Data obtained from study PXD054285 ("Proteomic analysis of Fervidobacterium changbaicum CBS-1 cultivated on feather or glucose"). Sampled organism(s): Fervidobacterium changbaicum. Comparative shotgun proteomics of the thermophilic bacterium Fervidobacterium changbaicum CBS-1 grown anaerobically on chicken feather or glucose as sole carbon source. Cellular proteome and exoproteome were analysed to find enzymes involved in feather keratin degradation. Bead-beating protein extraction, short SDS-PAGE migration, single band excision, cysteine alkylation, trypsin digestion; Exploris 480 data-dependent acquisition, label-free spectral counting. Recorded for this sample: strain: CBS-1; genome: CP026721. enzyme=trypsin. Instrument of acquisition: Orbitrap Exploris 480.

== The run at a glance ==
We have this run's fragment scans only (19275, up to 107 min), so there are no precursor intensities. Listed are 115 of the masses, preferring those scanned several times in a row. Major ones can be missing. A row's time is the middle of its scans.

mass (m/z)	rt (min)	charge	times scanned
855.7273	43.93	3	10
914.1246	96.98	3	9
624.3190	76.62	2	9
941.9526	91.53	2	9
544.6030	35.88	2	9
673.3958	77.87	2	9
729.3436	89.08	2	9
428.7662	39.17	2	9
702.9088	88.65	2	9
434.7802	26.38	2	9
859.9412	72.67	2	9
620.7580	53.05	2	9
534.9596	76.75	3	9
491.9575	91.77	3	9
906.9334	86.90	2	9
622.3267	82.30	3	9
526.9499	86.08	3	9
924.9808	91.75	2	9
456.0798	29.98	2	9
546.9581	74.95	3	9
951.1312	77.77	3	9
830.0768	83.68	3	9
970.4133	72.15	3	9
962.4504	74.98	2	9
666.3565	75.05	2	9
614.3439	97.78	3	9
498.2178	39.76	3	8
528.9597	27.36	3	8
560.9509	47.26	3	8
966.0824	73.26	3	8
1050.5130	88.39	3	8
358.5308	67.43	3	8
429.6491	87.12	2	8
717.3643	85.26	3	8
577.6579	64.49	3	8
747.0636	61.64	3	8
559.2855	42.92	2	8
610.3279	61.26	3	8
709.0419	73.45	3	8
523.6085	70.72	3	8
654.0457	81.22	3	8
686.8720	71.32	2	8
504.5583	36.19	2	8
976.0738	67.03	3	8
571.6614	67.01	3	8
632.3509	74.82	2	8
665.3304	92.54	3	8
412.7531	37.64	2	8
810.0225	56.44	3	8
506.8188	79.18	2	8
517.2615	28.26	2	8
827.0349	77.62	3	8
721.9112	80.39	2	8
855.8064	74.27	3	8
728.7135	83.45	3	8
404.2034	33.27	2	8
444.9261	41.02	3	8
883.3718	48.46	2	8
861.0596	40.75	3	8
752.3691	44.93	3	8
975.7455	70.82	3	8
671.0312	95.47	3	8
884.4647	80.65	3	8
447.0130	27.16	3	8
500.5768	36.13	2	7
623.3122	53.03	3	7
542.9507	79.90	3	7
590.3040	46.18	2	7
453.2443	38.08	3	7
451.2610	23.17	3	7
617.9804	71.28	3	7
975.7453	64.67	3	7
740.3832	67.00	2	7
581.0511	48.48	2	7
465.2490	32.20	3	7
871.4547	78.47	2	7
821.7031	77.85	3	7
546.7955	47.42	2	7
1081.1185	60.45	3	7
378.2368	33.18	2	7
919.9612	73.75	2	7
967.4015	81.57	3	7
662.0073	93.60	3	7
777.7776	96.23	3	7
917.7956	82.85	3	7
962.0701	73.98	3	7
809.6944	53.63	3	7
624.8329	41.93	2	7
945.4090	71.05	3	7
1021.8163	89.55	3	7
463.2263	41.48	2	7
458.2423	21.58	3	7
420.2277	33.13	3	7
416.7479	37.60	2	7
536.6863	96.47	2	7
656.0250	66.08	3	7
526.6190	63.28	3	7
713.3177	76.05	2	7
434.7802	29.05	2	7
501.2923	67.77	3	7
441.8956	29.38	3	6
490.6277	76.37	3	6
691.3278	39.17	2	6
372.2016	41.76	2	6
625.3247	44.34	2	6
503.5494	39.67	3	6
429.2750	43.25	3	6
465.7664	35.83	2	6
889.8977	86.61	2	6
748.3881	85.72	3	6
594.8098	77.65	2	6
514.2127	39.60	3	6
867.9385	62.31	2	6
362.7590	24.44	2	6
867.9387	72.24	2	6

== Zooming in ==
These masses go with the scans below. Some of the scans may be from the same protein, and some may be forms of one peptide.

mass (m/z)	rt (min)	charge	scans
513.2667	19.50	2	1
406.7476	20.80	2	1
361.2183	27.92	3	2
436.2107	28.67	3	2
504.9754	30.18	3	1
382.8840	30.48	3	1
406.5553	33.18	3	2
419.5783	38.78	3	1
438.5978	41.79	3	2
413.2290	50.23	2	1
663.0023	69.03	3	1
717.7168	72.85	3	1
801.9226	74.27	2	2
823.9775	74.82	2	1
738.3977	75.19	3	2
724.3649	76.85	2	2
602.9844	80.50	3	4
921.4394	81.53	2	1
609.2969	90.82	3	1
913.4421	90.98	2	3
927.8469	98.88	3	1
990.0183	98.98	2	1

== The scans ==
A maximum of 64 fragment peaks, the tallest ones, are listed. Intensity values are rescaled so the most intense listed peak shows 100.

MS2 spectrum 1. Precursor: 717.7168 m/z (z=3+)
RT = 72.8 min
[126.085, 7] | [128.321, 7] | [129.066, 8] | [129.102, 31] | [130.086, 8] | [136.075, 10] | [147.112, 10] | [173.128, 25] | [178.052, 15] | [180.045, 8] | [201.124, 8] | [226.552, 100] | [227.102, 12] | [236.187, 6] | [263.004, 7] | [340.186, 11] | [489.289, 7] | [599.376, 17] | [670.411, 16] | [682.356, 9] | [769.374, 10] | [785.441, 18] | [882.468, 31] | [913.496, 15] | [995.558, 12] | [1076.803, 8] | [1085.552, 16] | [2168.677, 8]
Suggested sequence: SLGYKGYILAGDGADAPELIK [very strong, 99%]
From: Branched-chain amino acid ABC transporter substrate-binding protein (CBS1_05025, A0ABX5QS27)
Fragment ions: 129.102 (y1-H2O); 882.468 (b8); 173.128 (a2); 785.441 (y7); 599.376 (y5); 670.411 (y6); 1085.552 (y11); 913.496 (y9); 227.102 (internal-PE); 995.558 (b9); 340.186 (internal-PEL); 136.075 (immonium Y); 147.112 (y1); 769.374 (b7); 129.066 (internal-AG); 201.124 (b2); 130.086 (y1-NH3)

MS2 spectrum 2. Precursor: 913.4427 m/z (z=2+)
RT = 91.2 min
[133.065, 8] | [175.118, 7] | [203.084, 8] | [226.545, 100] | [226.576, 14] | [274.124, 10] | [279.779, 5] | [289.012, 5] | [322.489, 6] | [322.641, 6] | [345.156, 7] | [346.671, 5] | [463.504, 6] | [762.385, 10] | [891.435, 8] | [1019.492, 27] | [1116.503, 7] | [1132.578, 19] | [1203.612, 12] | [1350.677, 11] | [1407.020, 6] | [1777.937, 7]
Suggested sequence: AMAAMFALGAEGIQMGTR [very strong, 99%]
From: Enoyl-[acyl-carrier-protein] reductase FabK (fabK, A0ABX5QUX9)
Fragment ions: 1019.492 (y10); 1132.578 (y11); 1203.612 (y12); 1350.677 (y13); 274.124 (b3); 762.385 (y7); 891.435 (y8); 203.084 (b2); 175.118 (y1); 345.156 (b4)

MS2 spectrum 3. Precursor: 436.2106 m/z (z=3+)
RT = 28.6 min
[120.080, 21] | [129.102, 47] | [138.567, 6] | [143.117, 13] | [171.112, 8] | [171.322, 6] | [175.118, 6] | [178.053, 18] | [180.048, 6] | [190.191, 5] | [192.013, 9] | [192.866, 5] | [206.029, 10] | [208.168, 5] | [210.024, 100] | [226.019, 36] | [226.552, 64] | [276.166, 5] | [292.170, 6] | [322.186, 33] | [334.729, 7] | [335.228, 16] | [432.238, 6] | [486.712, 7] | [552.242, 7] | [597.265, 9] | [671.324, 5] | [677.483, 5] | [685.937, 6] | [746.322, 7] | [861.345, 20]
Suggested sequence: LGFKDGHDDFR [very strong, 99%]
Fragment ions: 322.186 (y2); 120.080 (immonium F); 861.345 (y7); 143.117 (a2); 597.265 (y10++); 171.112 (b2); 552.242 (y4); 746.322 (y6); 486.712 (y8-NH3++); 175.118 (y1)

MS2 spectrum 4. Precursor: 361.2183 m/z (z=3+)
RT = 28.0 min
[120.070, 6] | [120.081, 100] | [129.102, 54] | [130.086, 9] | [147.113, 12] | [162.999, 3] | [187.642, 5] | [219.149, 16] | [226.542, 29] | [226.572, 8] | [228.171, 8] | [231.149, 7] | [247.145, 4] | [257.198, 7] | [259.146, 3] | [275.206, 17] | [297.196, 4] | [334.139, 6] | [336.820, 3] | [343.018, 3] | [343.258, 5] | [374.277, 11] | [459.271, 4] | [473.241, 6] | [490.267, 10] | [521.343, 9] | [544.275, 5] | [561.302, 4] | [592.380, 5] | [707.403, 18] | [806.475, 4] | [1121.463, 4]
Suggested sequence: KFVDAFVKK [very strong, 99%]
From: Branched-chain amino acid ABC transporter substrate-binding protein (CBS1_05025, A0ABX5QS27)
Fragment ions: 120.081 (immonium F); 129.102 (y1-H2O); 707.403 (y6); 275.206 (y2); 219.149 (internal-FV-CO); 147.113 (y1); 374.277 (y3); 490.267 (b4); 521.343 (y4); 130.086 (y1-NH3); 228.171 (internal-VK); 257.198 (y2-H2O); 334.139 (internal-DAF); 473.241 (b4-NH3); 187.642 (y3++); 544.275 (b5-NH3); 592.380 (y5); 561.302 (b5); 459.271 (b8-H2O++); 806.475 (y7); 247.145 (internal-FV); 259.146 (b2-NH3)

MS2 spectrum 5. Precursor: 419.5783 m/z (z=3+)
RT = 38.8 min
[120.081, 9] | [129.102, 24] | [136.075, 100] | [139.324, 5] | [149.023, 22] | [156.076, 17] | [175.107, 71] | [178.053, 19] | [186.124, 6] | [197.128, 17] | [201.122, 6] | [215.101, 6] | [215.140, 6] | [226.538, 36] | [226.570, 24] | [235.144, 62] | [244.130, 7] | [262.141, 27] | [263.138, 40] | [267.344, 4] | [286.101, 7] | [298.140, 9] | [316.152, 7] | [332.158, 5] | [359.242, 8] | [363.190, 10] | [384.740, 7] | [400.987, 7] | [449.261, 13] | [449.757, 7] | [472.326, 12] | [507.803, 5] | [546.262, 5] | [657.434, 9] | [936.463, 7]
Suggested sequence: EIVEEGKIAIR [moderate, 70%]
Fragment ions: 449.261 (y8-H2O++); 472.326 (y4); 657.434 (y6); 359.242 (y3); 384.740 (y7-H2O++); 449.757 (y8-NH3++); 215.140 (a2); 507.803 (y9++)

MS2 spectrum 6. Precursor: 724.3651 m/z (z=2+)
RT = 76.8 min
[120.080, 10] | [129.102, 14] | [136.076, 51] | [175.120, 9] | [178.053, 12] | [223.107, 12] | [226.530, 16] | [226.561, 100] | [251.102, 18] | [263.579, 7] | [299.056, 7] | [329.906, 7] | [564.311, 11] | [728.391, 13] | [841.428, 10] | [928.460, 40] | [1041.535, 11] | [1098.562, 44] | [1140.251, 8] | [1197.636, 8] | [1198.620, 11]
Suggested sequence: YSVGLSNYFIER [very strong, 99%]
From: Branched-chain amino acid ABC transporter substrate-binding protein (CBS1_05025, A0ABX5QS27)
Fragment ions: 136.076 (immonium Y); 1098.562 (y9); 928.460 (y7); 251.102 (b2); 223.107 (a2); 1041.535 (y8); 564.311 (y4); 841.428 (y6); 120.080 (immonium F); 175.120 (y1); 1197.636 (y10)

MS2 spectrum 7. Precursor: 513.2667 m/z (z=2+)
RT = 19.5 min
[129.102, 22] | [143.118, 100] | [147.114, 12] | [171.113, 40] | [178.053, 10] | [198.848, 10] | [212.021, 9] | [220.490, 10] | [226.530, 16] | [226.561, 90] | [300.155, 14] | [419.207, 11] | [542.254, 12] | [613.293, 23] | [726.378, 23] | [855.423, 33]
Suggested sequence: GIELAHEEK [very strong, 99%]
From: Branched-chain amino acid ABC transporter substrate-binding protein (CBS1_05025, A0ABX5QS27)
Fragment ions: 143.118 (a2); 171.113 (b2); 855.423 (y7); 613.293 (y5); 726.378 (y6); 129.102 (y1-H2O); 300.155 (b3); 147.114 (y1); 542.254 (y4); 419.207 (y7-H2O++)

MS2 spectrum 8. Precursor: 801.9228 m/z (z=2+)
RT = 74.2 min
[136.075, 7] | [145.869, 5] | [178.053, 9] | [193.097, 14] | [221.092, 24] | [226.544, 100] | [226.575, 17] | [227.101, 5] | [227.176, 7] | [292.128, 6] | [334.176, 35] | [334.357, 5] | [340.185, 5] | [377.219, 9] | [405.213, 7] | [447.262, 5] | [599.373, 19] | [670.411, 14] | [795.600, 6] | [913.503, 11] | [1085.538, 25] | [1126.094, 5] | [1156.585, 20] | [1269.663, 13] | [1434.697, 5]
Compared with scan 1, the neutral mass is about 548.30 Da lighter. The peaks in common include scan 1's y5, y6, y9 and y11. Shifted by that mass: scan 1's b8 to 334.176 (b3 here), b9 to 447.262 (b4 here).
Suggested sequence: GYILAGDGADAPELIK [strong, 90%]
From: Branched-chain amino acid ABC transporter substrate-binding protein (CBS1_05025, A0ABX5QS27)
Fragment ions: 334.176 (b3); 1085.538 (y11); 221.092 (b2); 1156.585 (y12); 599.373 (y5); 193.097 (a2); 670.411 (y6); 1269.663 (y13); 913.503 (y9); 227.176 (internal-IL); 136.075 (immonium Y); 340.185 (internal-PEL); 227.101 (internal-PE); 447.262 (b4)

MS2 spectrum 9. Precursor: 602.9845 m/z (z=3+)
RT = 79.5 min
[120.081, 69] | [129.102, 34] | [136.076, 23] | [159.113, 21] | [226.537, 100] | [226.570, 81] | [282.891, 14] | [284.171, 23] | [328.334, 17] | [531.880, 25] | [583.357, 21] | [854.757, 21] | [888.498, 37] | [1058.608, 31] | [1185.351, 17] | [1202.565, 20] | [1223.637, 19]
Suggested sequence: VNSVDSFGLGTFVSLHK [strong, 90%]
Fragment ions: 120.081 (immonium F); 888.498 (y8); 129.102 (y1-H2O); 1058.608 (y10); 284.171 (y2); 583.357 (y5)

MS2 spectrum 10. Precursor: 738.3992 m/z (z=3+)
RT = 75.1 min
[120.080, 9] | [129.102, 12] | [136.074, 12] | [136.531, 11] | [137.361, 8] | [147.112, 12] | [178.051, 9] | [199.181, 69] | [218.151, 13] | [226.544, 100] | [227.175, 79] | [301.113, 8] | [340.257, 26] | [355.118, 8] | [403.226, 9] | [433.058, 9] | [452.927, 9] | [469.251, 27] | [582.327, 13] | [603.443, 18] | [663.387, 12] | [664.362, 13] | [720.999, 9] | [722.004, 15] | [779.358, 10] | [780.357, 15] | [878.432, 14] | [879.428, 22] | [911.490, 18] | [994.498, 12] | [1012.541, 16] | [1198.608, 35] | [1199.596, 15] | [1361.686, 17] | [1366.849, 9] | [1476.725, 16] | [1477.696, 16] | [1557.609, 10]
Suggested sequence: LILLAGGVDYGETETVIHNAK [very strong, 99%]
Fragment ions: 227.175 (b2); 199.181 (a2); 1198.608 (y11); 469.251 (y4); 340.257 (b3); 911.490 (y8); 1361.686 (y12); 1012.541 (y9); 1476.725 (y13); 582.327 (y5); 218.151 (y2); 136.074 (immonium Y); 147.112 (y1); 129.102 (y1-H2O)

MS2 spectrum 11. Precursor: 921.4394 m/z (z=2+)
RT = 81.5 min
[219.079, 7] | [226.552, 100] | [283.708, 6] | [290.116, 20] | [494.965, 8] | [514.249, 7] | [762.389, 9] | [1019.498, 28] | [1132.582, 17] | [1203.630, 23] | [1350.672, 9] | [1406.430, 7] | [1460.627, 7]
Relative to scan 2, this peptide measures about 15.99 Da heavier. Shared peaks include scan 2's y7, y10, y11, y12 and y13. Moved by the same mass: that scan's b2 to 219.079, b3 to 290.116.
Suggested sequence: AM[Oxidation]AAMFALGAEGIQMGTR [strong, 90%]
From: Enoyl-[acyl-carrier-protein] reductase FabK (fabK, A0ABX5QUX9)
Fragment ions: 1019.498 (y10); 1203.630 (y12); 290.116 (b3); 1132.582 (y11); 1350.672 (y13); 762.389 (y7); 219.079 (b2)

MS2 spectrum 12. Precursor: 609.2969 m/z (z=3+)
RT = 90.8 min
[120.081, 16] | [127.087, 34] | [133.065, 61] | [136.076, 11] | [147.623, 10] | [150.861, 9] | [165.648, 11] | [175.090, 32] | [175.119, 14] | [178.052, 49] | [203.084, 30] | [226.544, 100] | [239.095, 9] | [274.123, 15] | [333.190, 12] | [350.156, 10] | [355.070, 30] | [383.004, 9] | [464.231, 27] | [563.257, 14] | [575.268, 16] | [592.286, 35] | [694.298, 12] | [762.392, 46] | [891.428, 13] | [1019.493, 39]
The same neutral mass as scan 2, in a different charge state and at about the same time. Shared peaks include scan 2's b2, b3, y1, y7, y8 and y10.
Suggested sequence: AMAAMFALGAEGIQMGTR [very strong, 99%]
From: Enoyl-[acyl-carrier-protein] reductase FabK (fabK, A0ABX5QUX9)
Fragment ions: 762.392 (y7); 1019.493 (y10); 592.286 (y5); 175.090 (a2); 203.084 (b2); 464.231 (y4); 575.268 (y5-NH3); 120.081 (immonium F); 274.123 (b3); 175.119 (y1); 891.428 (y8); 333.190 (y3); 694.298 (b7); 350.156 (internal-AMF)

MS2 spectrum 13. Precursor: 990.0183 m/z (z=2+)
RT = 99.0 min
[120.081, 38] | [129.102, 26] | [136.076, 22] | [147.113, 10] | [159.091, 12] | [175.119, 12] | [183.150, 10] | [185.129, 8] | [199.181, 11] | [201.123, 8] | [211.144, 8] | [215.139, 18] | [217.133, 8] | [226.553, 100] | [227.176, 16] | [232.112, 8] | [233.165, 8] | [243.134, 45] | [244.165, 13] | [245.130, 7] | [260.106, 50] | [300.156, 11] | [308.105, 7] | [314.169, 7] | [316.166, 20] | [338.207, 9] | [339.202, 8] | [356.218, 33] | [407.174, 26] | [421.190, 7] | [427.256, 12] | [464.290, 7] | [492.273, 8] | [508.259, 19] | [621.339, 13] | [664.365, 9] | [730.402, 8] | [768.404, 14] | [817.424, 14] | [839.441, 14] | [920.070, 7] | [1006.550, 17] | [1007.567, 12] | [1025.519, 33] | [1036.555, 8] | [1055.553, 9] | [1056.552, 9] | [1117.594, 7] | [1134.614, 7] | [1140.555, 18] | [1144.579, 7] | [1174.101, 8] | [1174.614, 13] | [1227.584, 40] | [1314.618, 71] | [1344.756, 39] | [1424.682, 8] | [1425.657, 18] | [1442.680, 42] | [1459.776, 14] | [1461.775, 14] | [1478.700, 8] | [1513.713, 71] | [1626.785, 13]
Suggested sequence: VC[Carbamidomethyl]FIDPLQGTALAEFAVK [very strong, 99%]
From: Branched-chain amino acid ABC transporter substrate-binding protein (CBS1_05025, A0ABX5QS27)
Fragment ions: 260.106 (b2); 1344.756 (y13); 120.081 (immonium F); 407.174 (b3); 129.102 (y1-H2O); 1006.550 (y10); 1459.776 (y14); 147.113 (y1); 664.365 (y6); 232.112 (a2); 730.402 (y14++); 339.202 (internal-PLQ); 421.190 (internal-C[Carbamidomethyl]FI); 464.290 (y4); 314.169 (internal-LAE); 1134.614 (y11); 1117.594 (y11-NH3)

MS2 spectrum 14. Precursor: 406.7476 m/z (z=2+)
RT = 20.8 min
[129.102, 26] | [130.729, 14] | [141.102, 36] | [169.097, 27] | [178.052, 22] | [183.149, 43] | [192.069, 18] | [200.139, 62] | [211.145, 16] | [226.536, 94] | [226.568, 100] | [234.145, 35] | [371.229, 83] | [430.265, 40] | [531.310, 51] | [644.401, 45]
Suggested sequence: APITPVSK [very strong, 99%]
From: Branched-chain amino acid ABC transporter substrate-binding protein (CBS1_05025, A0ABX5QS27)
Fragment ions: 371.229 (y7++); 531.310 (y5); 644.401 (y6); 183.149 (internal-PI-CO); 430.265 (y4); 141.102 (a2); 234.145 (y2); 169.097 (b2); 129.102 (y1-H2O); 211.145 (internal-PI)

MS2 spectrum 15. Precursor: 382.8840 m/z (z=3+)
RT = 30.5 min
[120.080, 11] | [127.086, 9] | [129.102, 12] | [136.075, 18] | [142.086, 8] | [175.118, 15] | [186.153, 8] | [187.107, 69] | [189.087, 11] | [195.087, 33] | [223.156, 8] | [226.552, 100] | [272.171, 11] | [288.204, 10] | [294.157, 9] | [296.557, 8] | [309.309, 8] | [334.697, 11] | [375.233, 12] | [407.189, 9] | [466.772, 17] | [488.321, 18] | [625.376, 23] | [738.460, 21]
Suggested sequence: DVGHLHIISR [very strong, 99%]
Fragment ions: 187.107 (a2); 625.376 (y5); 738.460 (y6); 488.321 (y4); 466.772 (y8++); 175.118 (y1); 375.233 (y3); 294.157 (internal-VGH)

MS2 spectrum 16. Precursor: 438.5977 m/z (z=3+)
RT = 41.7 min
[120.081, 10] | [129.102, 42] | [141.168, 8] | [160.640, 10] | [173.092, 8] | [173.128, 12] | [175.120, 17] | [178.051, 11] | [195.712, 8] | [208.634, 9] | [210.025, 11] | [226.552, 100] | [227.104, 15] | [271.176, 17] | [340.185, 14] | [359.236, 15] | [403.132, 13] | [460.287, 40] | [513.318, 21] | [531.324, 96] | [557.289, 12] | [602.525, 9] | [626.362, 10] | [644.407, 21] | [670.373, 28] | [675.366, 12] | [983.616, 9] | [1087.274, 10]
Suggested sequence: TTKPELIATAIR [very strong, 99%]
From: Branched-chain amino acid ABC transporter substrate-binding protein (CBS1_05025, A0ABX5QS27)
Fragment ions: 531.324 (y5); 460.287 (y4); 670.373 (b6); 513.318 (y5-H2O); 644.407 (y6); 175.120 (y1); 271.176 (y2-NH3); 359.236 (y3); 227.104 (internal-PE); 340.185 (internal-PEL); 557.289 (b5); 173.092 (internal-AT)

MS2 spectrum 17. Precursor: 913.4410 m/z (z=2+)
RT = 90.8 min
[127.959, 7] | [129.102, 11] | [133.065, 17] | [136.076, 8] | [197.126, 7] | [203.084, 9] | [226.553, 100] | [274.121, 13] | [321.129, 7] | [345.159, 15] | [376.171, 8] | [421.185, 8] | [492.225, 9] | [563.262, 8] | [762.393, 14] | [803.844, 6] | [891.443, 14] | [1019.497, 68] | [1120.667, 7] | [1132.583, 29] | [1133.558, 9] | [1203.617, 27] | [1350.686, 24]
Same neutral mass as scan 12, in a different charge state and at about the same time. The peaks in common include scan 12's b2, b3, y7, y8 and y10.
Suggested sequence: AMAAMFALGAEGIQMGTR [very strong, 99%]
From: Enoyl-[acyl-carrier-protein] reductase FabK (fabK, A0ABX5QUX9)
Fragment ions: 1019.497 (y10); 1132.583 (y11); 1203.617 (y12); 1350.686 (y13); 345.159 (b4); 891.443 (y8); 762.393 (y7); 274.121 (b3); 203.084 (b2)

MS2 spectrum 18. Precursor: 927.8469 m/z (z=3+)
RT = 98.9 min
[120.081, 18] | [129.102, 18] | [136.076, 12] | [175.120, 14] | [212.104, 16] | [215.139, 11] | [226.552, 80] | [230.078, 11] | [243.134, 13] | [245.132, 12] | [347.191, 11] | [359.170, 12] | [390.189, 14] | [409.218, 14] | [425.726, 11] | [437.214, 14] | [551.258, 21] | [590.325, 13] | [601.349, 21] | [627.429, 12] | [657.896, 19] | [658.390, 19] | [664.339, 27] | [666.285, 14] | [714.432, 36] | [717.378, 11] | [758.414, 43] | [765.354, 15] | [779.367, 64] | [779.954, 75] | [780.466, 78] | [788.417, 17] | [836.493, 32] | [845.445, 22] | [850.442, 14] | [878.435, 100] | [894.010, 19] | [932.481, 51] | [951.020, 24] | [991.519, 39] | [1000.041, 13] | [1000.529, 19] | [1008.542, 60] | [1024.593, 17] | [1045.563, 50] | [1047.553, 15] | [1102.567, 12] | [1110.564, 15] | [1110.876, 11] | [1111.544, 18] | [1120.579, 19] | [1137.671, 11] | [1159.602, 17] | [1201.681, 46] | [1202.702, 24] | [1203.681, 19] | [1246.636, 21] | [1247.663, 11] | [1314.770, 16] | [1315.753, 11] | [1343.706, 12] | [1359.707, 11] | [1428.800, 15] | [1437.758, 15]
Suggested sequence: LIDKEGVVAVIGEVISGNSIAAGEIAEK [strong, 90%]
From: Branched-chain amino acid ABC transporter substrate-binding protein (CBS1_05025, A0ABX5QS27)
Fragment ions: 836.493 (b8-H2O); 1246.636 (y13); 129.102 (y1-H2O); 1024.593 (b10); 1159.602 (y12); 788.417 (y8); 1102.567 (y11); 1359.707 (y14); 717.378 (y7); 347.191 (y3); 1137.671 (b11)

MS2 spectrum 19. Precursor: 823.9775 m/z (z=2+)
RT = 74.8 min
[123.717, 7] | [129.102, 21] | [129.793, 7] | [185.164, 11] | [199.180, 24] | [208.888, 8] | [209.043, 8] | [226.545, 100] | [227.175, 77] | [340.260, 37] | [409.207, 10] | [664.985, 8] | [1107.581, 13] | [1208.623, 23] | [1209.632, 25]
Suggested sequence: ILLVTGGTGTFGNAVVK [strong, 90%]
Fragment ions: 227.175 (b2); 340.260 (b3); 1209.632 (y13 isotope); 199.180 (a2); 1208.623 (y13); 129.102 (y1-H2O); 1107.581 (y12)

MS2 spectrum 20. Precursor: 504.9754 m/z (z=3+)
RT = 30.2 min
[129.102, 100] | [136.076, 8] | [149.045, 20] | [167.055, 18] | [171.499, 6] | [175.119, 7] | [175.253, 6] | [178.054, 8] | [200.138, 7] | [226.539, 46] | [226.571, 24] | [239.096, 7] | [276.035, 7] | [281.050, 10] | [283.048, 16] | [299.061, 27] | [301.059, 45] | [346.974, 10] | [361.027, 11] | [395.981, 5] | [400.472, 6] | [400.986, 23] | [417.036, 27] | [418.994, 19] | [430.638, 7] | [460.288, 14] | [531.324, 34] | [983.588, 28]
Relative to scan 16, this peptide measures about 199.13 Da heavier. Shared peaks include that scan's y1, y4 and y5.
Suggested sequence: AKTTKPELIATAIR [strong, 90%]
From: Branched-chain amino acid ABC transporter substrate-binding protein (CBS1_05025, A0ABX5QS27)
Fragment ions: 531.324 (y5); 983.588 (y9); 460.288 (y4); 175.119 (y1); 200.138 (b2)

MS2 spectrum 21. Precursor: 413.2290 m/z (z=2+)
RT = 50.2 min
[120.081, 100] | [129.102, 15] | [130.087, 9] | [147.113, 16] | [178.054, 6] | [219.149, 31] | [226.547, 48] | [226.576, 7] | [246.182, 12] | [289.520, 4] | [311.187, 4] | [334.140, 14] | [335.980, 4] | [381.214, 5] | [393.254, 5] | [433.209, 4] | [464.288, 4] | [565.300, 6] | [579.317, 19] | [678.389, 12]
Suggested sequence: FVDAFVK [very strong, 99%]
From: Branched-chain amino acid ABC transporter substrate-binding protein (CBS1_05025, A0ABX5QS27)
Fragment ions: 120.081 (immonium F); 219.149 (a2); 579.317 (y5); 147.113 (y1); 129.102 (y1-H2O); 334.140 (internal-DAF); 246.182 (y2); 678.389 (y6); 130.087 (y1-NH3); 393.254 (y3); 433.209 (b4); 464.288 (y4)

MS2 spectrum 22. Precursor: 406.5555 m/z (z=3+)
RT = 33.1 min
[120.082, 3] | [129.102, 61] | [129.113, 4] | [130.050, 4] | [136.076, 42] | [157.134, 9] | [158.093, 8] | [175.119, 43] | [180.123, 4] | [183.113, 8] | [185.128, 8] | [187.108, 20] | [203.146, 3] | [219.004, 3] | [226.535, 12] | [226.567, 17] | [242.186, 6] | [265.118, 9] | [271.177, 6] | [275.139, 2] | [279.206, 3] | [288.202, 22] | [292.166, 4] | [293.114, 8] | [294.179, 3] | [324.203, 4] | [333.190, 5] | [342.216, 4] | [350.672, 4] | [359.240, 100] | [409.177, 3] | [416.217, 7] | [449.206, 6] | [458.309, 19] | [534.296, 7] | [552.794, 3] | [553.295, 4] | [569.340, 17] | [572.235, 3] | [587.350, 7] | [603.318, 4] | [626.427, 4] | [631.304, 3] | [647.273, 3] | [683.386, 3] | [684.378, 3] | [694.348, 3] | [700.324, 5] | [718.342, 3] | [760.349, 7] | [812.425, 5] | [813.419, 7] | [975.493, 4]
Suggested sequence: no confident match

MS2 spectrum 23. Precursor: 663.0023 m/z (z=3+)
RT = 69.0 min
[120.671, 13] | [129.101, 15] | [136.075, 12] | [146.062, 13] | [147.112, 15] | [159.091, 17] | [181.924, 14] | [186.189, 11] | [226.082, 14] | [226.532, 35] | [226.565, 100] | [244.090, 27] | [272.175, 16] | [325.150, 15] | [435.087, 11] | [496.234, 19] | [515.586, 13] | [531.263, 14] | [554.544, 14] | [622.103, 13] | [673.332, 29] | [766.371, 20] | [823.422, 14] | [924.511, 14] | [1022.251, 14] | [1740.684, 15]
Suggested sequence: ENVLWIGNHESLVYGEK [strong, 90%]
Fragment ions: 673.332 (y12++); 244.090 (b2); 766.371 (y13++); 496.234 (y4); 159.091 (immonium W); 147.112 (y1); 325.150 (b3-H2O); 129.101 (y1-H2O); 226.082 (b2-H2O); 531.263 (y9++); 136.075 (immonium Y)

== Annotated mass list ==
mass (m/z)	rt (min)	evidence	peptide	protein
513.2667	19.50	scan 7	GIELAHEEK	Branched-chain amino acid ABC transporter substrate-binding protein (A0ABX5QS27)
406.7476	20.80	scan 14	APITPVSK	Branched-chain amino acid ABC transporter substrate-binding protein (A0ABX5QS27)
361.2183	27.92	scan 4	KFVDAFVKK	Branched-chain amino acid ABC transporter substrate-binding protein (A0ABX5QS27)
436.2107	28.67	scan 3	LGFKDGHDDFR	-
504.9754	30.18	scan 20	AKTTKPELIATAIR	Branched-chain amino acid ABC transporter substrate-binding protein (A0ABX5QS27)
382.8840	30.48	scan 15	DVGHLHIISR	-
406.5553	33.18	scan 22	no label	-
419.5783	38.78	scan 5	EIVEEGKIAIR (uncertain)	-
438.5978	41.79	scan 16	TTKPELIATAIR	Branched-chain amino acid ABC transporter substrate-binding protein (A0ABX5QS27)
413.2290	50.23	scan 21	FVDAFVK	Branched-chain amino acid ABC transporter substrate-binding protein (A0ABX5QS27)
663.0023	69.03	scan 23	ENVLWIGNHESLVYGEK	-
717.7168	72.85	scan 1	SLGYKGYILAGDGADAPELIK	Branched-chain amino acid ABC transporter substrate-binding protein (A0ABX5QS27)
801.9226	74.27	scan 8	GYILAGDGADAPELIK	Branched-chain amino acid ABC transporter substrate-binding protein (A0ABX5QS27)
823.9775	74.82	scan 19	ILLVTGGTGTFGNAVVK	-
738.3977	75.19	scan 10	LILLAGGVDYGETETVIHNAK	-
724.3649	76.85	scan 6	YSVGLSNYFIER	Branched-chain amino acid ABC transporter substrate-binding protein (A0ABX5QS27)
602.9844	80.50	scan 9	VNSVDSFGLGTFVSLHK	-
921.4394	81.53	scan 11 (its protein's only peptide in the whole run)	AM[Oxidation]AAMFALGAEGIQMGTR	fabK (rests on one peptide)
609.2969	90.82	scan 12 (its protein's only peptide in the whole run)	AMAAMFALGAEGIQMGTR	fabK (rests on one peptide)
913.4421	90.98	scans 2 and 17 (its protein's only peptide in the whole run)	AMAAMFALGAEGIQMGTR	fabK (rests on one peptide)
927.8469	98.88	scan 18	LIDKEGVVAVIGEVISGNSIAAGEIAEK	Branched-chain amino acid ABC transporter substrate-binding protein (A0ABX5QS27)
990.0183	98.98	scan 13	VC[Carbamidomethyl]FIDPLQGTALAEFAVK	Branched-chain amino acid ABC transporter substrate-binding protein (A0ABX5QS27)

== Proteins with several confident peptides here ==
- Scans 1, 4, 6, 7, 8, 13, 14, 16, 18, 20 and 21: 11 peptides of Branched-chain amino acid ABC transporter substrate-binding protein (CBS1_05025, A0ABX5QS27). These scans cover residues 45-53, 82-109, 134-151, 168-179, 232-252, 271-287 and 313-326 of its 372 residues.